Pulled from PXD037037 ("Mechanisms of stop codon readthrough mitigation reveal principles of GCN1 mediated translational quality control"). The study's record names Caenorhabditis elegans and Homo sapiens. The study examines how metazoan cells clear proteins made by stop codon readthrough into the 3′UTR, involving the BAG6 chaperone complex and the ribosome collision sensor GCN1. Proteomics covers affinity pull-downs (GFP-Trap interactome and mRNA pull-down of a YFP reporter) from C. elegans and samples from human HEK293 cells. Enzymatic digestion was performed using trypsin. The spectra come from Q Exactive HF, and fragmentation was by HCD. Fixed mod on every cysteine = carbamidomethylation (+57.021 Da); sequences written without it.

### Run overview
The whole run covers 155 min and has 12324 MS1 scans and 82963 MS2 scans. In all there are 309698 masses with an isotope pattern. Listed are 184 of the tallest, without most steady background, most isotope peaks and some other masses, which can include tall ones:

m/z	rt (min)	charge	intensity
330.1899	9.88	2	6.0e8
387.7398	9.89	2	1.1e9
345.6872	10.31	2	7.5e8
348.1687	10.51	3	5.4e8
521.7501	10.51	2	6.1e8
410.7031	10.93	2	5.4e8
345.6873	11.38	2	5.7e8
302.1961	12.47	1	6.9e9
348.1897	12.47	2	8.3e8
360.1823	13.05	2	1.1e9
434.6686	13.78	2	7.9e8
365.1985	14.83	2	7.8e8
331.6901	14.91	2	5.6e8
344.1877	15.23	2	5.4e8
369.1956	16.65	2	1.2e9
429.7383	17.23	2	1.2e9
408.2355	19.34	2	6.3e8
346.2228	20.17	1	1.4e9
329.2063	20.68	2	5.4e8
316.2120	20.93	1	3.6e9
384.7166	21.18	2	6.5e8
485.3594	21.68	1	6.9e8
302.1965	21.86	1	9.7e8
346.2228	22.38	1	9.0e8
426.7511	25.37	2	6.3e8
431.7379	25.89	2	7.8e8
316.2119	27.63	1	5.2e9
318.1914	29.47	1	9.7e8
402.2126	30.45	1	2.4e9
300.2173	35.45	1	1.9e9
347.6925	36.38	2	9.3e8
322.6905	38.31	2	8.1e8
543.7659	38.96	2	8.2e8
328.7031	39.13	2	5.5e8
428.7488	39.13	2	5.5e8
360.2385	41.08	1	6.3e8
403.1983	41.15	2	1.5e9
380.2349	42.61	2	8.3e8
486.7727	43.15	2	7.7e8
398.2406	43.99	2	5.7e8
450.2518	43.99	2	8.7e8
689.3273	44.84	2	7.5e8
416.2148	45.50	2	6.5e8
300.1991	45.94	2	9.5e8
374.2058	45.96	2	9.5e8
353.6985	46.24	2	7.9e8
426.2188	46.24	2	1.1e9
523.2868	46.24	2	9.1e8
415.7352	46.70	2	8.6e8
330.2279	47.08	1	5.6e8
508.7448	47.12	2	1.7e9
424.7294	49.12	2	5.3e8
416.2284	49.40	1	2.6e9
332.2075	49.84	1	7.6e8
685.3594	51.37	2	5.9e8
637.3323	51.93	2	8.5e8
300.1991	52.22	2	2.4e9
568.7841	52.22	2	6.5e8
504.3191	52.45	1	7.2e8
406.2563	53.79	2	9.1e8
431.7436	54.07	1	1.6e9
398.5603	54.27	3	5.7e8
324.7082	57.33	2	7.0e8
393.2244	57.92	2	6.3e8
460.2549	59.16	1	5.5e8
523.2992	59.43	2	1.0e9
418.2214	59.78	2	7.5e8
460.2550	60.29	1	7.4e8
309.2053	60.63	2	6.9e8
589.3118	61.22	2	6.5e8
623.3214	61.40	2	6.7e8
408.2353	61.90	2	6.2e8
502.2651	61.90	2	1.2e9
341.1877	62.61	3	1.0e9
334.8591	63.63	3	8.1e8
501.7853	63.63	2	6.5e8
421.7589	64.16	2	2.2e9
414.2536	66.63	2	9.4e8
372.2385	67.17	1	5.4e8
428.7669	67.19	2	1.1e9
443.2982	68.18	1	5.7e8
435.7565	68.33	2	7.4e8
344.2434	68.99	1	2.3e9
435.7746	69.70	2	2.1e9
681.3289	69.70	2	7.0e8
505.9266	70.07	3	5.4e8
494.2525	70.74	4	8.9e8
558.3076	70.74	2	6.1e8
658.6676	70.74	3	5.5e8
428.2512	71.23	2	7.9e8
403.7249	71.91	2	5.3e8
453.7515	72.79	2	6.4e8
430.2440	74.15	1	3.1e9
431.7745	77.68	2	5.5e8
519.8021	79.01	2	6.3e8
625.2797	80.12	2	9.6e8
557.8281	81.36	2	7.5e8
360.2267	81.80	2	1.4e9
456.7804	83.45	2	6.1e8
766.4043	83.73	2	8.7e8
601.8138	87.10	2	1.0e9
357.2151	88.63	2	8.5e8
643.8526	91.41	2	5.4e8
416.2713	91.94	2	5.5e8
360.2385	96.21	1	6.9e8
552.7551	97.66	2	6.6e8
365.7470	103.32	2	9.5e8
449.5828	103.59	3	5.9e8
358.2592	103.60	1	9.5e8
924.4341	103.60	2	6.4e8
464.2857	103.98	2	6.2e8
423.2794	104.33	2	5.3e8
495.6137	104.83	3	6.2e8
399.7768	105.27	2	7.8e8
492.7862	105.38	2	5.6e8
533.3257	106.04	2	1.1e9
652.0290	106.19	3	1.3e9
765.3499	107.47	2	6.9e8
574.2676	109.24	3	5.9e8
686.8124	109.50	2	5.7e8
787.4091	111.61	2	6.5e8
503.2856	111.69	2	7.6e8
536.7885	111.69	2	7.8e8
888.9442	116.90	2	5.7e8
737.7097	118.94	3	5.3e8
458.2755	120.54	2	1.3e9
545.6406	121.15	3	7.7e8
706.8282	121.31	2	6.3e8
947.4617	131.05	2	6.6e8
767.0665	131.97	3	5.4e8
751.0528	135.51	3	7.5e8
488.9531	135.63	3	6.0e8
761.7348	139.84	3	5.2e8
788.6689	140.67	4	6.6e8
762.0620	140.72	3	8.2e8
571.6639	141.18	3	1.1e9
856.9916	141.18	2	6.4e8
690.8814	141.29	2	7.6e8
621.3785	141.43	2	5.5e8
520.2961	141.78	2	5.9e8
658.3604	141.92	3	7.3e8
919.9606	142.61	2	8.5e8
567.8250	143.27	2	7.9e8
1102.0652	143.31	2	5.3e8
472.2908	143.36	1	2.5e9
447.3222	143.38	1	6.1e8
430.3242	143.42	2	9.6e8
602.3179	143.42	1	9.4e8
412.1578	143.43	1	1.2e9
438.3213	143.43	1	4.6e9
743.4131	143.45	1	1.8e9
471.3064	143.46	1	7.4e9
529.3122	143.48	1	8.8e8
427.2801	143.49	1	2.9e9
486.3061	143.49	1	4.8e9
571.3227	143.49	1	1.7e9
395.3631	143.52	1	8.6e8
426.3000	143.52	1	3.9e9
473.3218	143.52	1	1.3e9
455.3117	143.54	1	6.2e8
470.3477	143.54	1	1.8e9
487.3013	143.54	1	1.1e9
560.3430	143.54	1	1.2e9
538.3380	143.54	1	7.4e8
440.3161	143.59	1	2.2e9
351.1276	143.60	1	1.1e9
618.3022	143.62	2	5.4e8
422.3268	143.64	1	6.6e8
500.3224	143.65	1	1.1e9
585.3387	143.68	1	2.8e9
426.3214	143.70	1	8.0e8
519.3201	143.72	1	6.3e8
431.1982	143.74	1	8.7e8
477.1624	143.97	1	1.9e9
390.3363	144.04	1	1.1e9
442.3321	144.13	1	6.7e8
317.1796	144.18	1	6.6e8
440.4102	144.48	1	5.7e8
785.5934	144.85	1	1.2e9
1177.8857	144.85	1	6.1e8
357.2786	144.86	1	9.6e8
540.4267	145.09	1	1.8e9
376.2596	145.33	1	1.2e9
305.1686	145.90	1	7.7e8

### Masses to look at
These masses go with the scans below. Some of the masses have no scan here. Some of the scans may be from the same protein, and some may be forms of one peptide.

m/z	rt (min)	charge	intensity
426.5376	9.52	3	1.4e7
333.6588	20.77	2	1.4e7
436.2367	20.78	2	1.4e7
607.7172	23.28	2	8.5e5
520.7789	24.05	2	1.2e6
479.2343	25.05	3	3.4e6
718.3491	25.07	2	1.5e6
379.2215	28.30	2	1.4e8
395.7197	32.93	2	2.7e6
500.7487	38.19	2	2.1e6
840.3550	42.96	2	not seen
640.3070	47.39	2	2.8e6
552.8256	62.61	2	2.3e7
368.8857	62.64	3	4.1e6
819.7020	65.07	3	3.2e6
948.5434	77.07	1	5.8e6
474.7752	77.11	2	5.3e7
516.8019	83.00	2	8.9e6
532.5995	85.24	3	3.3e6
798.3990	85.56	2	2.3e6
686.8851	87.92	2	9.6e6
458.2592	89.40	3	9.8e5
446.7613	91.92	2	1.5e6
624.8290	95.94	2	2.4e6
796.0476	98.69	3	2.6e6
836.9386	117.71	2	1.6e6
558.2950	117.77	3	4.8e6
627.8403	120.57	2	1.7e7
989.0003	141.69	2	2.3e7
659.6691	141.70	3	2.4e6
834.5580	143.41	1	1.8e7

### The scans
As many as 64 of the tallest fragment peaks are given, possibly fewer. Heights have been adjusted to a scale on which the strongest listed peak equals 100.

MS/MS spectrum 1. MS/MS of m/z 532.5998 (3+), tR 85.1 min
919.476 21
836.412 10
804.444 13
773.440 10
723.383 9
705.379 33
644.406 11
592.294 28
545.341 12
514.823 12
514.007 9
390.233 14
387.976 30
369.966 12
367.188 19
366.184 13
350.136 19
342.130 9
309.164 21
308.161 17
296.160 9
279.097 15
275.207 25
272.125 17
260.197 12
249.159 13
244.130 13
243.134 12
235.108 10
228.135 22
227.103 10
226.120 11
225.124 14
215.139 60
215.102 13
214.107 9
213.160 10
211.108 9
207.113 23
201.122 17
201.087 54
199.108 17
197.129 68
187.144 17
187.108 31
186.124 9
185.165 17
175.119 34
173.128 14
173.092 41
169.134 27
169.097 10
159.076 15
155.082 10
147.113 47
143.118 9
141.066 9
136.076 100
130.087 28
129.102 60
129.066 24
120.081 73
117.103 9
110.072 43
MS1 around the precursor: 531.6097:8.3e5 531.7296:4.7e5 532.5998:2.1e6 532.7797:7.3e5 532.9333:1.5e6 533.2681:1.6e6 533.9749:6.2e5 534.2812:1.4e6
Top hit: EIAEAYDVLSDDKK
Assignment confidence: 0.99
Alternatives: none
Source protein: DnaJ homolog subfamily B member 13 (dnj-13, Q20774)
Matched peaks: 136.076 is Y immonium; 129.102 is y1-H2O; 215.139 is a2; 147.113 is y1; 705.379 is y6; 187.108 is y3-NH3^2; 592.294 is y5; 130.087 is y1-NH3; 275.207 is y2; 919.476 is y8; 350.136 is int. AYD; 272.125 is int. AEA; 225.124 is b2-H2O; 390.233 is y3; 244.130 is y4-H2O^2; 804.444 is y7; 243.134 is b2; 296.160 is b3-H2O

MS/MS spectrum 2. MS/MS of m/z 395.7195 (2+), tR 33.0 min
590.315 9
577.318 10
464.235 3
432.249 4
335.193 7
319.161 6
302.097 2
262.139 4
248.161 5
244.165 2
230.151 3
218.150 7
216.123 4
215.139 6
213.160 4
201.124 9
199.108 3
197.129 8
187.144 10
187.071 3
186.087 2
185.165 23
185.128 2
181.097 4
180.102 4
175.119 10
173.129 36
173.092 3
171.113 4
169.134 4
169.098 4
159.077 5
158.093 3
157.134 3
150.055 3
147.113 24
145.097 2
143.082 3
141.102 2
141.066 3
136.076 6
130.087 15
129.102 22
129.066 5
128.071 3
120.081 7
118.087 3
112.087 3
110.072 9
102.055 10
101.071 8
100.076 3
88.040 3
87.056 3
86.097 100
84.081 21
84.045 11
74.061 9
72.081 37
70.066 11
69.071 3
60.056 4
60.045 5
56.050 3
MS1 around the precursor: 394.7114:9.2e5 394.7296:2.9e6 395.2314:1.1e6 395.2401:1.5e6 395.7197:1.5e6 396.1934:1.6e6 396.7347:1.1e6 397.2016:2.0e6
Top hit: SLSAIGDK
Assignment confidence: 0.75
Alternatives: none
Source protein: E3 UFM1-protein ligase 1 homolog (ufl-1, Q17750), if the peptide is right
Matched peaks: 86.097 is L/I immonium; 173.129 is a2; 147.113 is y1; 129.102 is y1-H2O; 84.081 is K-NH3 immonium; 130.087 is y1-NH3; 201.124 is b2; 590.315 is y6; 319.161 is y3; 60.045 is a1; 432.249 is y4; 262.139 is y2; 88.040 is D immonium

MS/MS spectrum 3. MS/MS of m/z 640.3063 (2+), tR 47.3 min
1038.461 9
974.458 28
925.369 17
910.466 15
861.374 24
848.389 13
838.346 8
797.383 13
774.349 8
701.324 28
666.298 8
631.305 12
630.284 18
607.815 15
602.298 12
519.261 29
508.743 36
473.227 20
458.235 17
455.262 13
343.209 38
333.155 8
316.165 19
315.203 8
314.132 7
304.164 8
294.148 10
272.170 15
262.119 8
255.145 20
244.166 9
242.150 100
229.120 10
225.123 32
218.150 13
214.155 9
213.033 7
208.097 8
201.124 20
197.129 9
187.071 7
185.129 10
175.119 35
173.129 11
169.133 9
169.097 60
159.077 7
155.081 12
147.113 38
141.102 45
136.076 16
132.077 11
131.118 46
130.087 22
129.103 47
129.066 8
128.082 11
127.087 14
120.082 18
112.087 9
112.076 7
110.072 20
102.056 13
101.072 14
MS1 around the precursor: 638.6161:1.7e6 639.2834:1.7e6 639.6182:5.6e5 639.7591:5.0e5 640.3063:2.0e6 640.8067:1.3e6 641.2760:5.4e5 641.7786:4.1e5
Top hit: LQISGDM[Oxidation]PGAM[Oxidation]K
Assignment confidence: 0.99
Alternatives: none
Source protein: Hydroxysteroid dehydrogenase-like protein 2 (dhs-6, Q09979)
Matched peaks: 242.150 is b2; 129.103 is y1-H2O; 147.113 is y1; 225.123 is b2-NH3; 519.261 is y5; 974.458 is y10-CH4SO; 861.374 is y9-CH4SO; 130.087 is y1-NH3; 925.369 is y9; 101.072 is Q immonium; 455.262 is y5-CH4SO; 602.298 is y6-CH4SO; 631.305 is precursor-H2O^2; 294.148 is y2; 1038.461 is y10; 214.155 is a2; 774.349 is y8-CH4SO; 838.346 is y8; 666.298 is y6

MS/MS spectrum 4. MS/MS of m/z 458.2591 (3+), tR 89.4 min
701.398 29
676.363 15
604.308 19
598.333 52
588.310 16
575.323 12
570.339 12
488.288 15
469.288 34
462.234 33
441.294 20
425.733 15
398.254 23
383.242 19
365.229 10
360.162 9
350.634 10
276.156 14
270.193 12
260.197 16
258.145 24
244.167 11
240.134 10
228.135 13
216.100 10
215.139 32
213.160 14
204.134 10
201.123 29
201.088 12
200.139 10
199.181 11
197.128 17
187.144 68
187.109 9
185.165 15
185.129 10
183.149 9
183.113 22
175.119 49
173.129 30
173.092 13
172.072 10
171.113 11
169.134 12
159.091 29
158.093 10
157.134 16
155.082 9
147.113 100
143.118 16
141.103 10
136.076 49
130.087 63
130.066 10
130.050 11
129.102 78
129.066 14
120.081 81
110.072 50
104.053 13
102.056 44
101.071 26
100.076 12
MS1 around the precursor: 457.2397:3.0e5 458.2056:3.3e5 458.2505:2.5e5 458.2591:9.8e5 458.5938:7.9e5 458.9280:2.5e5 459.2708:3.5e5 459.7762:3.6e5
Top hit: RIQAEVTLWEK
Assignment confidence: 0.99
Alternatives: none
Source protein: Transthyretin-like protein 15 (ttr-15, Q22288)
Matched peaks: 147.113 is y1; 129.102 is y1-H2O; 130.087 is y1-NH3; 598.333 is b5; 102.056 is E immonium; 469.288 is b4; 462.234 is y3; 159.091 is W immonium; 101.071 is Q immonium; 258.145 is y2-H2O; 398.254 is b3; 441.294 is a4; 676.363 is y5; 276.156 is y2; 575.323 is y4; 270.193 is b2; 570.339 is a5; 130.066 is y2-NH3^2

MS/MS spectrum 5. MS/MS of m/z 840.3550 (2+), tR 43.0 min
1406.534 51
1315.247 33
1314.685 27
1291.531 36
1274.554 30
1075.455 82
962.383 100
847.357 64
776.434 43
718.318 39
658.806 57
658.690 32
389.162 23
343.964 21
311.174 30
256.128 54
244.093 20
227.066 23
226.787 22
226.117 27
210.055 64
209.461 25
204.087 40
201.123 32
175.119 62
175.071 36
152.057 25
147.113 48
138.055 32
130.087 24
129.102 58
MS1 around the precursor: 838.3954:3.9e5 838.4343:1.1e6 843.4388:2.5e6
Top hit: SSVDSEIDEENGNER
Assignment confidence: 0.99
Alternatives: none
Source protein: RNA polymerase I-specific transcription initiation factor tif-1A (tif-1A, P48322)
Matched peaks: 962.383 is b9; 1075.455 is y9; 847.357 is y7; 175.119 is y1; 256.128 is b3-H2O; 1406.534 is y12; 718.318 is b7; 175.071 is b2; 1291.531 is y11; 389.162 is b4

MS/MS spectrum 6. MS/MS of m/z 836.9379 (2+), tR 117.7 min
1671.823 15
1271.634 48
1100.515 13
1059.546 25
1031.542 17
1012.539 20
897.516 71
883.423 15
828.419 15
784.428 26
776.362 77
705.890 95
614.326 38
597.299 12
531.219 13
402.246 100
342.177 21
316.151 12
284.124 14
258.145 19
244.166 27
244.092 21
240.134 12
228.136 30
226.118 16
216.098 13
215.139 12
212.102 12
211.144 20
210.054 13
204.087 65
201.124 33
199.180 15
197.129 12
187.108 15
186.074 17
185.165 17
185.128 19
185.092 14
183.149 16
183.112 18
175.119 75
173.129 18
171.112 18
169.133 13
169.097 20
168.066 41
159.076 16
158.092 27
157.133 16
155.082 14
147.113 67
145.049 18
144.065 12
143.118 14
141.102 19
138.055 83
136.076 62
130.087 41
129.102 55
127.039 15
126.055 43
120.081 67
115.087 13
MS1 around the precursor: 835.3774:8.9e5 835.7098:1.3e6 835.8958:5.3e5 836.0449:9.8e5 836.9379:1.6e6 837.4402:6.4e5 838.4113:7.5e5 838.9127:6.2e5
Top hit: FDREIDIGIPDAVGR
Assignment confidence: 0.99
Alternatives: none
Source protein: Transitional endoplasmic reticulum ATPase homolog 1 (cdc-48.1, P54811) (or a close relative)
Matched peaks: 402.246 is y4; 705.890 is y13^2; 776.362 is b6; 175.119 is y1; 897.516 is y9; 120.081 is F immonium; 1271.634 is b11; 614.326 is y6; 228.136 is int. AVG; 158.092 is y1-NH3; 784.428 is y8; 1059.546 is b9; 1012.539 is y10; 828.419 is precursor-NH3^2; 284.124 is int. PDA; 531.219 is b4-NH3; 597.299 is y6-NH3

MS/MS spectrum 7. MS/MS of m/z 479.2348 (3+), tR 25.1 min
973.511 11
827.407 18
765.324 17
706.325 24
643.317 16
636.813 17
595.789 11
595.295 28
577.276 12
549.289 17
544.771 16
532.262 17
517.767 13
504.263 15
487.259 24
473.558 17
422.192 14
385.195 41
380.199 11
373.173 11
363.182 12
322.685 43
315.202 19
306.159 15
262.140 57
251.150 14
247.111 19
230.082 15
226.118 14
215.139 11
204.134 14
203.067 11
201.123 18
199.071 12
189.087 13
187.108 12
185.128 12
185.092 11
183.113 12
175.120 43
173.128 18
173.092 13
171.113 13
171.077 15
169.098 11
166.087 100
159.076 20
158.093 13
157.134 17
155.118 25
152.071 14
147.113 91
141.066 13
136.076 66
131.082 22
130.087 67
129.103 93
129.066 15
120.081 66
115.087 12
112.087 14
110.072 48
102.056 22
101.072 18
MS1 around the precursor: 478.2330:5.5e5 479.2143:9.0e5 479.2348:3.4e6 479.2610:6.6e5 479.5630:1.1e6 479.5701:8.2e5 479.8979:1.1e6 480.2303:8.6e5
Top hit: VM[Oxidation]TDNAQRLEDK
Assignment confidence: 0.99
Alternatives: none
Source protein: DnaJ homolog subfamily B member 13 (dnj-13, Q20774)
Matched peaks: 129.103 is y1-H2O; 147.113 is y1; 130.087 is y1-NH3; 262.140 is y2; 595.295 is y10^2; 487.259 is y8^2; 102.056 is E immonium; 247.111 is b2; 101.072 is Q immonium; 473.558 is precursor-NH3^3; 544.771 is y9^2; 504.263 is y4; 112.087 is R-NH3 immonium; 183.113 is b2-CH4SO; 973.511 is y8; 373.173 is y3-H2O

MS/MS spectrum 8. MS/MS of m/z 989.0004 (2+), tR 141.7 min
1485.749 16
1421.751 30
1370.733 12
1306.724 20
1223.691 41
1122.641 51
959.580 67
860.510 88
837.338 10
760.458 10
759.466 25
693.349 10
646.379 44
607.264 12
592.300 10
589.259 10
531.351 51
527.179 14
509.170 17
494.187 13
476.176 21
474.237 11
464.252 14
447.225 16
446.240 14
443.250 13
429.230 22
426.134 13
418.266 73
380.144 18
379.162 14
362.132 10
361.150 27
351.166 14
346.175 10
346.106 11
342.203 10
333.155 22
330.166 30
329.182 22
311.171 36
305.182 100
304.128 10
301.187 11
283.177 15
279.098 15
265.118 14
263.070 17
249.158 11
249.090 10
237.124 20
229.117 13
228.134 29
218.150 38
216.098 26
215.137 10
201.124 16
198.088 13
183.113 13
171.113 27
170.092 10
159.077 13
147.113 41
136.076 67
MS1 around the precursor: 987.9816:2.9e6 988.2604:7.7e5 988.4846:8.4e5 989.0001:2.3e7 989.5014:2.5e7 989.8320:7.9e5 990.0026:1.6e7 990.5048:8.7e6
Top hit: IGGTYDM[Oxidation]TYVTLDILSAK
Assignment confidence: 0.99
Alternatives: none
Source protein: Transthyretin-like protein 15 (ttr-15, Q22288)
Matched peaks: 305.182 is y3; 860.510 is y8; 418.266 is y4; 136.076 is Y immonium; 959.580 is y9; 531.351 is y5; 1122.641 is y10; 646.379 is y6; 1223.691 is y11; 147.113 is y1; 218.150 is y2; 311.171 is b4-H2O; 1421.751 is y13-CH4SO; 330.166 is int. TLD; 228.134 is b3; 171.113 is b2; 216.098 is int. GGT; 759.466 is y7; 329.182 is b4; 237.124 is int. TY-CO; 1306.724 is y12-CH4SO; 380.144 is int. TYD; 263.070 is int. DM[Oxidation]; 201.124 is y2-NH3; 1485.749 is y13; 279.098 is int. YD; 265.118 is int. TY; 527.179 is int. TYDM[Oxidation]; 379.162 is int. GGTY; 426.134 is int. YDM[Oxidation]; 229.117 is int. LD; 159.077 is int. GT; 198.088 is int. GGT-H2O; 443.250 is int. TLDI; 1370.733 is y12; 301.187 is a4; 474.237 is b5-H2O; 837.338 is b8-H2O; 342.203 is int. LDI; 215.137 is int. TL; 589.259 is b6-H2O; 249.090 is int. M[Oxidation]T; 362.132 is int. TYD-H2O

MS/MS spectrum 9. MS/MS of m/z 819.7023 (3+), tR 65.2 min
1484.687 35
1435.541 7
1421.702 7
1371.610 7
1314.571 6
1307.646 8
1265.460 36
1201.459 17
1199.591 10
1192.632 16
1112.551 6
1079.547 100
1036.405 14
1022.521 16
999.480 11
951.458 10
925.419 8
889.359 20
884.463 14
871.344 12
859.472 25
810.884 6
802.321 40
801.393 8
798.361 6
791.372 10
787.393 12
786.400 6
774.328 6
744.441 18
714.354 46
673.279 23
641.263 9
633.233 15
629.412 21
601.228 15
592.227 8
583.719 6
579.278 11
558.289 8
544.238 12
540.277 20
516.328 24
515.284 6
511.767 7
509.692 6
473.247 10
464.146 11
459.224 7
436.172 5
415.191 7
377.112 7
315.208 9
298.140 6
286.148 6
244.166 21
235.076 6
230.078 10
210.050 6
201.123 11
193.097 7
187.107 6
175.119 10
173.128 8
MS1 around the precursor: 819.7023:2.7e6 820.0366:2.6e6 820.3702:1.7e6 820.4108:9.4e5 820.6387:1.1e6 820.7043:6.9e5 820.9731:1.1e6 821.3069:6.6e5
Top hit: REEEEESM[Oxidation]NDIGYDDLGGVRK
Assignment confidence: 0.99
Alternatives: none
Source protein: Transitional endoplasmic reticulum ATPase homolog 1 (cdc-48.1, P54811)
Matched peaks: 1079.547 is y10; 802.321 is b6; 1265.460 is b10; 859.472 is y8; 516.328 is y5; 673.279 is b5; 629.412 is y6; 540.277 is y10^2; 889.359 is b7; 744.441 is y7; 1201.459 is b10-CH4SO; 1022.521 is y9; 1192.632 is y11; 633.233 is b10^2; 1036.405 is b8; 544.238 is b4; 871.344 is b7-H2O; 464.146 is int. SM[Oxidation]ND; 230.078 is int. ND; 315.208 is y6^2; 1307.646 is y12; 377.112 is int. M[Oxidation]ND; 1435.541 is b12; 511.767 is y9^2; 415.191 is b3; 1421.702 is y13; 235.076 is int. SM[Oxidation]; 509.692 is b8-H2O^2; 286.148 is b2; 774.328 is a6; 436.172 is b7-H2O^2

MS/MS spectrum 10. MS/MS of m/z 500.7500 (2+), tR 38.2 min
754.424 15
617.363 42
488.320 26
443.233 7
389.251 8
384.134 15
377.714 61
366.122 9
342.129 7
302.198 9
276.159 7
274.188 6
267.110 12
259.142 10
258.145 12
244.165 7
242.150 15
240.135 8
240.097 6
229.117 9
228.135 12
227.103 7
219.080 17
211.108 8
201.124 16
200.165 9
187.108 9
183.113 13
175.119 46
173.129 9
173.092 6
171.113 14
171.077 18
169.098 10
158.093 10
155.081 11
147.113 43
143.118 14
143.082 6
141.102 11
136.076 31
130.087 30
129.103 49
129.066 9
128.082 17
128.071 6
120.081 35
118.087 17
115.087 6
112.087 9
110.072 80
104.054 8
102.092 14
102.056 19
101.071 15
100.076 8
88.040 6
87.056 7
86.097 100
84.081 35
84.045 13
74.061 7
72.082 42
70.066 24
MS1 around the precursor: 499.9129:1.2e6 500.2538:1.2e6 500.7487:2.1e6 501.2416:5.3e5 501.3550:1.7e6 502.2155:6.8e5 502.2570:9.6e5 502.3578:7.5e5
Top hit: DMHEVITR
Assignment confidence: 0.99
Alternatives: none
Source protein: Glycine--tRNA ligase (gars-1, Q10039)
Matched peaks: 86.097 is L/I immonium; 110.072 is H immonium; 377.714 is y6^2; 175.119 is y1; 72.082 is V immonium; 617.363 is y5; 488.320 is y4; 102.056 is E immonium; 219.080 is a2; 201.124 is int. EV-CO; 384.134 is b3; 754.424 is y6; 84.045 is E-H2O immonium; 267.110 is int. HE; 158.093 is y1-NH3; 259.142 is y2-NH3; 366.122 is b3-H2O; 229.117 is int. EV; 112.087 is R-NH3 immonium; 211.108 is int. EV-H2O; 104.054 is M immonium; 389.251 is y3; 443.233 is y7^2; 74.061 is T immonium; 88.040 is a1

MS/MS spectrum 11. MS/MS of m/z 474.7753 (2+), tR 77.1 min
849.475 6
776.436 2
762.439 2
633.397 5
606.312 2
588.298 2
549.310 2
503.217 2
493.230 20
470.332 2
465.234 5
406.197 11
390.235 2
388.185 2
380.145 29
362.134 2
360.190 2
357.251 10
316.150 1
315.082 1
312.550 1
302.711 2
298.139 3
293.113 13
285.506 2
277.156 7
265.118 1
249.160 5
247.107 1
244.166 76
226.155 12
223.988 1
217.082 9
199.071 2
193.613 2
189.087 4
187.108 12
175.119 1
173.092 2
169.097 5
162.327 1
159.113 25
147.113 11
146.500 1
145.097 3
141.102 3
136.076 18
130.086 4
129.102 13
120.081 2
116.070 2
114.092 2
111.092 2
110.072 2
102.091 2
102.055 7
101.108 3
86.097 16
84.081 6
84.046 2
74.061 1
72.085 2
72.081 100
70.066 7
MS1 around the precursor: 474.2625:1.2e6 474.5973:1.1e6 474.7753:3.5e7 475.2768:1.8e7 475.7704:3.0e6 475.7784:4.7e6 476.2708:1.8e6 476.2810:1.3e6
Top hit: VSEYLIPK
Assignment confidence: 0.99
Alternatives: none
Source protein: Transthyretin-like protein 15 (ttr-15, Q22288)
Matched peaks: 72.081 is V immonium; 244.166 is y2; 380.145 is int. SEY; 159.113 is a2; 493.230 is int. SEYL; 136.076 is Y immonium; 86.097 is L/I immonium; 129.102 is y1-H2O; 293.113 is int. EY; 187.108 is b2; 226.155 is y2-H2O; 147.113 is y1; 406.197 is int. EYL; 357.251 is y3; 217.082 is int. SE; 102.055 is E immonium; 277.156 is int. YL; 70.066 is P immonium; 84.081 is K-NH3 immonium; 849.475 is y7; 249.160 is int. YL-CO; 633.397 is y5; 169.097 is b2-H2O; 130.086 is y1-NH3; 189.087 is int. SE-CO; 298.139 is b3-H2O; 101.108 is K immonium; 199.071 is int. SE-H2O; 362.134 is int. SEY-H2O; 388.185 is int. EYL-H2O; 762.439 is y6; 470.332 is y4; 84.046 is E-H2O immonium; 265.118 is int. EY-CO; 316.150 is b3

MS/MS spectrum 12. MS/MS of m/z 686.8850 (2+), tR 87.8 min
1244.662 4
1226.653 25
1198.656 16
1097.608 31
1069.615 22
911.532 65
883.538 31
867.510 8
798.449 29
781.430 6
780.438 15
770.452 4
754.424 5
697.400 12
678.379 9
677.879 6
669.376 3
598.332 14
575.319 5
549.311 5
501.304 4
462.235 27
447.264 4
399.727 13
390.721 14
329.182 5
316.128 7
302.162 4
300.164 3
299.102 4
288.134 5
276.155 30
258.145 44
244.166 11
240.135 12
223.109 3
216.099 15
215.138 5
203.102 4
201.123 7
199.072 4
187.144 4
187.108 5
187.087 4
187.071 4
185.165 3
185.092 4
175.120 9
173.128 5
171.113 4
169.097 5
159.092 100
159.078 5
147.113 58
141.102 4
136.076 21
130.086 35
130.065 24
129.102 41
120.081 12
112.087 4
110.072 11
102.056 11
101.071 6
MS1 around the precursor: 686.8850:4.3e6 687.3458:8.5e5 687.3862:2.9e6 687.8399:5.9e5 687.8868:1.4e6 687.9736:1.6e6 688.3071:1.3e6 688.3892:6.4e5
Same neutral mass as scan 4, in a different charge state, but 2 min earlier. The peaks in common include that scan's b5, y1, y2, y3 and y4.
Top hit: RIQAEVTLWEK
Assignment confidence: 0.99
Alternatives: none
Source protein: Transthyretin-like protein 15 (ttr-15, Q22288)
Matched peaks: 159.092 is W immonium; 911.532 is b8; 147.113 is y1; 258.145 is y2-H2O; 129.102 is y1-H2O; 130.086 is y1-NH3; 1097.608 is b9; 883.538 is a8; 276.155 is y2; 798.449 is b7; 462.235 is y3; 1226.653 is b10; 1069.615 is a9; 1198.656 is y10-H2O; 780.438 is b7-H2O; 598.332 is b5; 390.721 is b7-H2O^2; 399.727 is b7^2; 697.400 is b6; 102.056 is E immonium; 678.379 is precursor-H2O^2 iso1; 316.128 is int. WE; 201.123 is int. VT; 101.071 is Q immonium; 677.879 is precursor-H2O^2; 549.311 is b9^2; 215.138 is int. TL; 575.319 is y4; 288.134 is int. WE-CO; 173.128 is int. VT-CO; 770.452 is a7; 447.264 is b8-H2O^2; 187.144 is int. TL-CO; 112.087 is R-NH3 immonium

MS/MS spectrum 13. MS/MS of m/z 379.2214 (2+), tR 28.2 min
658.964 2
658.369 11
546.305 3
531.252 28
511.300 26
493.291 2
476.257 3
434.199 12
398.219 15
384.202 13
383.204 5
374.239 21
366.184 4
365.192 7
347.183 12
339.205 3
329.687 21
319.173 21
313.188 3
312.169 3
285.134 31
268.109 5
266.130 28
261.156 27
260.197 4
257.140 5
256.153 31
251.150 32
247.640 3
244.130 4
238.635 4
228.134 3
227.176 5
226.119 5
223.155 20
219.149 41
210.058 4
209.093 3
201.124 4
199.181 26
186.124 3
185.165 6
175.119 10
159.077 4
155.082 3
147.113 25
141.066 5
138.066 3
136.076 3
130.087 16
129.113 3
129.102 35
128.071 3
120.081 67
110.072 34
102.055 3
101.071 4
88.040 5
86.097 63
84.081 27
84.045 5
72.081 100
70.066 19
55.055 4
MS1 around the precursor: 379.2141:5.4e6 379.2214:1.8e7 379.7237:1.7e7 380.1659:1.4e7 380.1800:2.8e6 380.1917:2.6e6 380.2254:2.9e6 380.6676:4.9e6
Top hit: no reliable match

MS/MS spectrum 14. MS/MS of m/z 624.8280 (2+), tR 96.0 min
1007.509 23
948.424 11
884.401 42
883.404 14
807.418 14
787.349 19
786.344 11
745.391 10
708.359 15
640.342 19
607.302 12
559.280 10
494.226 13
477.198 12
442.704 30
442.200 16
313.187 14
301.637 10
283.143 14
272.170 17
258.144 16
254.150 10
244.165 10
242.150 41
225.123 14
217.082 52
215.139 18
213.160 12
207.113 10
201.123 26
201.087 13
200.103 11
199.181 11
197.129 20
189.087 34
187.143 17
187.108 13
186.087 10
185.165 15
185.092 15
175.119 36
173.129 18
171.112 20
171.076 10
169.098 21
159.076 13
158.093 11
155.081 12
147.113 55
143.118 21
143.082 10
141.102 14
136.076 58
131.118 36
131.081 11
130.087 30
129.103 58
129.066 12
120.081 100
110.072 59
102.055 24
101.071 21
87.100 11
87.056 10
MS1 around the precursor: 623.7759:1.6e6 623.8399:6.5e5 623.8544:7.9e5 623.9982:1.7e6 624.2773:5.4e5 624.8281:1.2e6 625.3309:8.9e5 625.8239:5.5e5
Top hit: IQAEVTLW[Dioxidation]EK
Assignment confidence: 0.90
Alternatives: none
Source protein: Transthyretin-like protein 15 (ttr-15, Q22288)
Matched peaks: 129.103 is y1-H2O; 147.113 is y1; 242.150 is b2; 130.087 is y1-NH3; 102.055 is E immonium; 1007.509 is y8; 101.071 is Q immonium; 258.144 is y2-H2O; 708.359 is y5; 807.418 is y6; 313.187 is b3; 225.123 is b2-NH3; 494.226 is y3; 477.198 is y3-NH3; 607.302 is y4; 559.280 is y9-H2O^2

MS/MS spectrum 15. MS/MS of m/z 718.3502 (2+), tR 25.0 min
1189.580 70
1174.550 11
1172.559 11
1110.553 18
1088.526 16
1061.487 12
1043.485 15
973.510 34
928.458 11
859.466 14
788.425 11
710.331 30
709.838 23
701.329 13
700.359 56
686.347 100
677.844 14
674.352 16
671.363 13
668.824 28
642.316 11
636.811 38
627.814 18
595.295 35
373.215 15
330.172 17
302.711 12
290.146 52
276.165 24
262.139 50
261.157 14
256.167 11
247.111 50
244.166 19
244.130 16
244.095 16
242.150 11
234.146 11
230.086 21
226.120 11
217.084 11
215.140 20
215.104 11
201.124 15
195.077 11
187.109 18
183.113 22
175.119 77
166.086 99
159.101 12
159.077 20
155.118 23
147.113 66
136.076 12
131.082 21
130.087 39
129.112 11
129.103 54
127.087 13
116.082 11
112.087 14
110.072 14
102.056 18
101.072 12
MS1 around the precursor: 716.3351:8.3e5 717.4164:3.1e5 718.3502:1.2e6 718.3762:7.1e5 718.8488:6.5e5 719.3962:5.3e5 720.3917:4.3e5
Same neutral mass as scan 7, in a different charge state and at about the same time. The peaks in common include that scan's b2, y1, y2, y8 and y10^2.
Top hit: VM[Oxidation]TDNAQRLEDK
Assignment confidence: 0.99
Alternatives: none
Source protein: DnaJ homolog subfamily B member 13 (dnj-13, Q20774)
Matched peaks: 686.347 is precursor-CH4SO^2; 1189.580 is y10; 147.113 is y1; 129.103 is y1-H2O; 262.139 is y2; 247.111 is b2; 130.087 is y1-NH3; 595.295 is y10^2; 973.510 is y8; 709.838 is precursor-NH3^2; 183.113 is b2-CH4SO; 102.056 is E immonium; 1110.553 is b10-CH4SO; 1088.526 is y9; 244.130 is y2-H2O; 112.087 is R-NH3 immonium; 859.466 is y7; 101.072 is Q immonium; 1174.550 is b10; 788.425 is y6; 1172.559 is y10-NH3; 129.112 is R immonium

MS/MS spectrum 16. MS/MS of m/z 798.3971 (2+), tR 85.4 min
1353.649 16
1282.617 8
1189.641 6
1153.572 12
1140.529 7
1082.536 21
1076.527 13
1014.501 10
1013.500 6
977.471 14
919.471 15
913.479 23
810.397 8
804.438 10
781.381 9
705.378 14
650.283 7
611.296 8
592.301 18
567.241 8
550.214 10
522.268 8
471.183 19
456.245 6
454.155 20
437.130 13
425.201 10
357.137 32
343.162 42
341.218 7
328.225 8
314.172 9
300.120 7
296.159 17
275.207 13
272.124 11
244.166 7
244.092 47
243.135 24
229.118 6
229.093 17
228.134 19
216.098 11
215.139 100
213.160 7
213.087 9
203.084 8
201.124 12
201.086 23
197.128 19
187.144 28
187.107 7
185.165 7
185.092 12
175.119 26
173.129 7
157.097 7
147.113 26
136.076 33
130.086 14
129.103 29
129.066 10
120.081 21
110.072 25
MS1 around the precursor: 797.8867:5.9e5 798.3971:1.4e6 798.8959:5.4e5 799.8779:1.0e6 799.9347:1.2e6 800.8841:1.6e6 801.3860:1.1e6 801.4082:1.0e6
Same neutral mass as scan 1, at another charge and at about the same time. The peaks in common include scan 1's b2, y1, y2, y5, y6, y7 and y8.
Top hit: EIAEAYDVLSDDKK
Assignment confidence: 0.99
Alternatives: none
Source protein: DnaJ homolog subfamily B member 13 (dnj-13, Q20774)
Matched peaks: 215.139 is a2; 136.076 is Y immonium; 129.103 is y1-H2O; 147.113 is y1; 243.135 is b2; 1082.536 is y9; 592.301 is y5; 296.159 is b3-H2O; 1353.649 is y12; 919.471 is y8; 130.086 is y1-NH3; 705.378 is y6; 275.207 is y2; 1153.572 is y10; 272.124 is int. AEA; 804.438 is y7; 425.201 is b4-H2O; 314.172 is b3; 1282.617 is y11

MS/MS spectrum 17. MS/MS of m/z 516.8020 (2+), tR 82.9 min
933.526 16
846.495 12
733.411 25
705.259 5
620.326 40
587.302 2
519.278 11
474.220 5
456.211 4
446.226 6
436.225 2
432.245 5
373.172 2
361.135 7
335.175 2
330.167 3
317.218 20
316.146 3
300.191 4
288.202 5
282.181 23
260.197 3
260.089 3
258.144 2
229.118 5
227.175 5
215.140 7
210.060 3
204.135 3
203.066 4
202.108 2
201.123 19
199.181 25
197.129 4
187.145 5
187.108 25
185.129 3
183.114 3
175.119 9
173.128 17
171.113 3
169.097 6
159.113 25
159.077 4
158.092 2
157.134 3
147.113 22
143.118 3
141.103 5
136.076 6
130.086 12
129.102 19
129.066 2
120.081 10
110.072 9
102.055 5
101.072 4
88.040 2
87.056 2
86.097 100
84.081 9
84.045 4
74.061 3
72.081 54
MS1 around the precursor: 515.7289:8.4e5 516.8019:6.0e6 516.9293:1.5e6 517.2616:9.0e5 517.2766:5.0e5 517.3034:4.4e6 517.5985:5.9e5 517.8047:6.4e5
Top hit: no reliable match

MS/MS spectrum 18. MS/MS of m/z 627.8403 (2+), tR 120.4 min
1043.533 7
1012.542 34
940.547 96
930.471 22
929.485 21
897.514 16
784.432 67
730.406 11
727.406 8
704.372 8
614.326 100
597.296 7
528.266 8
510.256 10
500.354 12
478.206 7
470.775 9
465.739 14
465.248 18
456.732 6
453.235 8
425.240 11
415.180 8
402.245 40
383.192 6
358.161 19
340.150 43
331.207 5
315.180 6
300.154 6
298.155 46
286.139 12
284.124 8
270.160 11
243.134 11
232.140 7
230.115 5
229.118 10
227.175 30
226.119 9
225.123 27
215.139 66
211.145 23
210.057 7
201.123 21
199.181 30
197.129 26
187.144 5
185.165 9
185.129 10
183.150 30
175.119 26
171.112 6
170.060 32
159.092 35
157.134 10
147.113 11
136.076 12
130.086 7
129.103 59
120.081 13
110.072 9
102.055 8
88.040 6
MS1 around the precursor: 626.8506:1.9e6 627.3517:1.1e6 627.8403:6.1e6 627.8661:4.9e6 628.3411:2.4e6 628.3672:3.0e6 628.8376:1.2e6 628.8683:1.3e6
Compared with scan 6, the neutral mass is about 418.20 Da lighter. The peaks in common include that scan's y1, y4, y6, y8, y9 and y10. Moved by the same mass: scan 6's b6 to 358.161 (b3 here).
Top hit: EIDIGIPDAVGR
Assignment confidence: 0.99
Alternatives: none
Source protein: Transitional endoplasmic reticulum ATPase homolog 1 (cdc-48.1, P54811) (or a close relative)
Matched peaks: 614.326 is y6; 784.432 is y8; 215.139 is a2; 340.150 is b3-H2O; 402.245 is y4; 1012.542 is y10; 183.150 is int. IP-CO; 225.123 is b2-H2O; 175.119 is y1; 211.145 is int. IP; 201.123 is int. ID-CO; 358.161 is b3; 897.514 is y9; 286.139 is int. DIG; 243.134 is b2; 510.256 is b5-H2O; 229.118 is int. ID; 284.124 is int. PDA; 727.406 is y7; 528.266 is b5; 453.235 is b4-H2O; 102.055 is a1; 597.296 is y6-NH3; 232.140 is y2; 383.192 is int. GIPD; 88.040 is D immonium; 171.112 is int. IG; 331.207 is y3

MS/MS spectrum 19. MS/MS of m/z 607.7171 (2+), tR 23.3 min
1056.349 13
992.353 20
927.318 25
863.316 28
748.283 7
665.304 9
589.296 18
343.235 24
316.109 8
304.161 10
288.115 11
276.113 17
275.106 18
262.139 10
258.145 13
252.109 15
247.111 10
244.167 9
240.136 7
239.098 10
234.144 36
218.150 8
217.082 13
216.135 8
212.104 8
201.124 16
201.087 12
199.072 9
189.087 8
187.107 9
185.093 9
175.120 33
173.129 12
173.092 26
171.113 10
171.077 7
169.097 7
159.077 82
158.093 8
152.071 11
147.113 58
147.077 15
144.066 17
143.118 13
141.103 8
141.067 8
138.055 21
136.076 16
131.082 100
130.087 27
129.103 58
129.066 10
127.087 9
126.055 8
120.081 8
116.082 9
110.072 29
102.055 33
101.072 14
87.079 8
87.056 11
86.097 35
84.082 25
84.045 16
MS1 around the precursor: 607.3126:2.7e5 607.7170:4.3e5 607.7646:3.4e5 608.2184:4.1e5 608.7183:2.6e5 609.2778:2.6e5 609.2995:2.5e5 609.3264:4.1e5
Top hit: no peptide assigned

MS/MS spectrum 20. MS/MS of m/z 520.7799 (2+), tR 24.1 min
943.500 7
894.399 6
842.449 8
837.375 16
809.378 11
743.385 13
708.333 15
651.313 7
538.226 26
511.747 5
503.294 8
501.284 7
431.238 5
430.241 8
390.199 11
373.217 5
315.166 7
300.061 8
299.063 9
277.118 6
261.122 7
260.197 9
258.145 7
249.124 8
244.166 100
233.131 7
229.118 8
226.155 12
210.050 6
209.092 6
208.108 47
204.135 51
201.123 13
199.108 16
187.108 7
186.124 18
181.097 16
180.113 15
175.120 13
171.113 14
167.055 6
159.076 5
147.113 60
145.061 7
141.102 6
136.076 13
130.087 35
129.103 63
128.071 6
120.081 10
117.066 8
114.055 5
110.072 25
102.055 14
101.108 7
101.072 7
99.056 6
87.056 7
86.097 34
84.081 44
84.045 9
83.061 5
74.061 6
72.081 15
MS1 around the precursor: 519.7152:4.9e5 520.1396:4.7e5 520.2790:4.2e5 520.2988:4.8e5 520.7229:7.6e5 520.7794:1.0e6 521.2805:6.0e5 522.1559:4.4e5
Top hit: PTVNQAPTGR
Assignment confidence: 0.90
Alternatives: none
Source protein: RNA polymerase I-specific transcription initiation factor tif-1A (tif-1A, P48322)
Matched peaks: 199.108 is b2; 181.097 is b2-H2O; 72.081 is V immonium; 171.113 is a2; 175.120 is y1; 743.385 is y7; 84.045 is Q-NH3 immonium; 430.241 is y4; 842.449 is y8; 87.056 is N immonium; 101.072 is Q immonium; 501.284 is y5; 943.500 is y9; 74.061 is T immonium

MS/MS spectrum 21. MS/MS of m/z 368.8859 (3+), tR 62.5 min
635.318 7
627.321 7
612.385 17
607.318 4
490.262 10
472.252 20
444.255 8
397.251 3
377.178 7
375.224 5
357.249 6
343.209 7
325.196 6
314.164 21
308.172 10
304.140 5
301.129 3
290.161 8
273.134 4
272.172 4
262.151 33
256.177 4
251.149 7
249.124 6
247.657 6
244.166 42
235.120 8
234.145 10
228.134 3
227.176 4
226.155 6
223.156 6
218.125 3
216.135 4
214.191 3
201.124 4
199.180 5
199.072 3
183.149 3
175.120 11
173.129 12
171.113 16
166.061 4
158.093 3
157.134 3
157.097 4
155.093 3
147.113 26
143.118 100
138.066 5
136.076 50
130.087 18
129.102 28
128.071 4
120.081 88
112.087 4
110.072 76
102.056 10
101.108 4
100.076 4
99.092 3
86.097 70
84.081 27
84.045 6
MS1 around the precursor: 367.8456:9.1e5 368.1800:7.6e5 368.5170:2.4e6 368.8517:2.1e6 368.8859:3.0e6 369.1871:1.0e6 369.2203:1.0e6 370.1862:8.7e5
Relative to scan 11, the neutral mass is about 156.10 Da heavier. Shared peaks include scan 11's y1, y2 and y3. Moved by the same mass: that scan's b2 to 343.209 (b3 here), b3 to 472.252 (b4 here).
Top hit: RVSEYLIPK
Assignment confidence: 0.99
Alternatives: none
Source protein: Transthyretin-like protein 15 (ttr-15, Q22288)
Matched peaks: 120.081 is b2-NH3^2; 86.097 is L/I immonium; 136.076 is Y immonium; 244.166 is y2; 129.102 is y1-H2O; 84.081 is K-NH3 immonium; 147.113 is y1; 472.252 is b4; 130.087 is y1-NH3; 102.056 is E immonium; 444.255 is a4; 635.318 is b5; 343.209 is b3; 226.155 is y2-H2O; 357.249 is y3; 84.045 is E-H2O immonium; 325.196 is b3-H2O; 256.177 is b2; 607.318 is a5; 101.108 is K immonium; 112.087 is R-NH3 immonium

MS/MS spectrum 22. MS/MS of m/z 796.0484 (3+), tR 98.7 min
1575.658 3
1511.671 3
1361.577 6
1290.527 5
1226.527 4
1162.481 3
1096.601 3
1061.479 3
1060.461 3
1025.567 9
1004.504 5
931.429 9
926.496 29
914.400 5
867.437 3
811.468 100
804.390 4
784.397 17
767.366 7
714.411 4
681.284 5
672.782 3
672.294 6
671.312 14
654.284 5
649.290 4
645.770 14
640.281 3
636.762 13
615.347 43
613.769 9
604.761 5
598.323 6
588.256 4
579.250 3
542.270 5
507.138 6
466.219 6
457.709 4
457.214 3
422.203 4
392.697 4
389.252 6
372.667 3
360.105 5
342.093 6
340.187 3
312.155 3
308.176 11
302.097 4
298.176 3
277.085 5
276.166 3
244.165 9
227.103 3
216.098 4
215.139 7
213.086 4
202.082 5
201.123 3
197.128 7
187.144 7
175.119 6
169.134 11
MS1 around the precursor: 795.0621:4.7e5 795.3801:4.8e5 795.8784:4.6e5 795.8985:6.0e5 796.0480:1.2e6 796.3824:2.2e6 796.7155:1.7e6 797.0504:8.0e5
Top hit: QARGEELM[Oxidation]EDDAVDPVPEITR
Assignment confidence: 0.99
Alternatives: none
Source protein: Transitional endoplasmic reticulum ATPase homolog 1 (cdc-48.1, P54811)
Matched peaks: 811.468 is y7; 615.347 is y5; 926.496 is y8; 784.397 is b7; 645.770 is b11^2; 671.312 is b6; 636.762 is b11-H2O^2; 308.176 is y5^2; 169.134 is int. PV-CO; 931.429 is b8; 1025.567 is y9; 197.128 is int. PV; 187.144 is int. IT-CO; 215.139 is int. IT; 767.366 is b7-NH3; 1361.577 is b12; 342.093 is int. EDD-H2O; 466.219 is b8^2; 389.252 is y3; 598.323 is y5-NH3; 175.119 is y1; 507.138 is int. M[Oxidation]EDD; 360.105 is int. EDD; 542.270 is b5; 681.284 is b12^2; 1290.527 is b11; 277.085 is int. M[Oxidation]E; 654.284 is b6-NH3; 914.400 is b8-NH3; 457.709 is b8-NH3^2; 588.256 is b10^2; 392.697 is b7^2; 1226.527 is b11-CH4SO; 213.086 is int. DP; 302.097 is int. DDA; 714.411 is y6; 1511.671 is b14-CH4SO; 312.155 is int. VDP; 227.103 is int. PE; 672.782 is b12-NH3^2; 276.166 is y2; 579.250 is b10-H2O^2; 1060.461 is b9; 340.187 is int. PEI; 457.214 is b8-H2O^2; 1096.601 is y10; 1575.658 is b14; 867.437 is b8-CH4SO

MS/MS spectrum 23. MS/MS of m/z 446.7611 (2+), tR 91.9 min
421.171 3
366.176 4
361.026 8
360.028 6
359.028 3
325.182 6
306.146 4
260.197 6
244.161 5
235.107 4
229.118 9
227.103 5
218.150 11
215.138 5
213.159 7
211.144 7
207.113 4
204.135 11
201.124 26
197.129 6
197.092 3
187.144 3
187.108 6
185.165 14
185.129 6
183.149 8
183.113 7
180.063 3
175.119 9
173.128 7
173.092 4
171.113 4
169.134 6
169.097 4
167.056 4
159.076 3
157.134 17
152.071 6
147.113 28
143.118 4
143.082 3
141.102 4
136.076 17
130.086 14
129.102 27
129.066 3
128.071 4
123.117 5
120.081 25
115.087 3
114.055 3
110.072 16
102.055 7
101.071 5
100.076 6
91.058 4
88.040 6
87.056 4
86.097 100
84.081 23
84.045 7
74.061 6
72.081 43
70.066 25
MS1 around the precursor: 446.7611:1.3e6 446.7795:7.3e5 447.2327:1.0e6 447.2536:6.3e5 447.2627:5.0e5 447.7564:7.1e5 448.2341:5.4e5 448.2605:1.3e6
Top hit: unidentified

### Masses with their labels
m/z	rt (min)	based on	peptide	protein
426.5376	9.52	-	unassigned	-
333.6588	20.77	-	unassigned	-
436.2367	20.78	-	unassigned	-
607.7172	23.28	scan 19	unassigned	-
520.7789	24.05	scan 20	PTVNQAPTGR	tif-1A
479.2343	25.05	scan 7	VM[Oxidation]TDNAQRLEDK	dnj-13
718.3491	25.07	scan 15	VM[Oxidation]TDNAQRLEDK	dnj-13
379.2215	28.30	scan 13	unassigned	-
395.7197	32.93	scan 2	SLSAIGDK (uncertain)	ufl-1, if the peptide is right
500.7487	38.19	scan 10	DMHEVITR	gars-1
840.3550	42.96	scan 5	SSVDSEIDEENGNER	tif-1A
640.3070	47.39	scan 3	LQISGDM[Oxidation]PGAM[Oxidation]K	dhs-6
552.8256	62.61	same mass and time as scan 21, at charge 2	RVSEYLIPK	ttr-15
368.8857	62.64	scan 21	RVSEYLIPK	ttr-15
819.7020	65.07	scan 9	REEEEESM[Oxidation]NDIGYDDLGGVRK	cdc-48.1
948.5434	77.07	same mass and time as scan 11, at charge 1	VSEYLIPK	ttr-15
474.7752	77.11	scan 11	VSEYLIPK	ttr-15
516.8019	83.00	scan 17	unassigned	-
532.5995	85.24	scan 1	EIAEAYDVLSDDKK	dnj-13
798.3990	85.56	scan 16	EIAEAYDVLSDDKK	dnj-13
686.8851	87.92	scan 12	RIQAEVTLWEK	ttr-15
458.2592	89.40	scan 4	RIQAEVTLWEK	ttr-15
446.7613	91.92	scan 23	unassigned	-
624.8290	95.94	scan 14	IQAEVTLW[Dioxidation]EK	ttr-15
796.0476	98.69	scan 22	QARGEELM[Oxidation]EDDAVDPVPEITR	cdc-48.1
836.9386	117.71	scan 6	FDREIDIGIPDAVGR	cdc-48.1 (or a close relative)
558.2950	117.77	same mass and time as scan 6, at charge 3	FDREIDIGIPDAVGR	cdc-48.1 (or a close relative)
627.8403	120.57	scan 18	EIDIGIPDAVGR	cdc-48.1 (or a close relative)
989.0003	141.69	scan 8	IGGTYDM[Oxidation]TYVTLDILSAK	ttr-15
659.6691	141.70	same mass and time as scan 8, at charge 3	IGGTYDM[Oxidation]TYVTLDILSAK	ttr-15
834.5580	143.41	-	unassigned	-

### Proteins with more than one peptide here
- Scans 1, 7, 15 and 16: 2 peptides of DnaJ homolog subfamily B member 13 (dnj-13, Q20774). These scans cover residues 47-60 and 184-195 of its 331 residues.
- Scans 4, 8, 11, 12, 14 and 21: 5 peptides of Transthyretin-like protein 15 (ttr-15, Q22288). These scans cover residues 36-46, 97-105 and 108-125 of its 130 residues.
- Scans 5 and 20: 2 peptides of RNA polymerase I-specific transcription initiation factor tif-1A (tif-1A, P48322). These scans cover residues 32-41 and 314-328 of its 654 residues.
- Scans 6, 9, 18 and 22: 4 peptides of Transitional endoplasmic reticulum ATPase homolog 1 (cdc-48.1, P54811). These scans cover residues 197-217, 369-383 and 724-744 of its 809 residues. 2 of the peptides could also come from a close relative.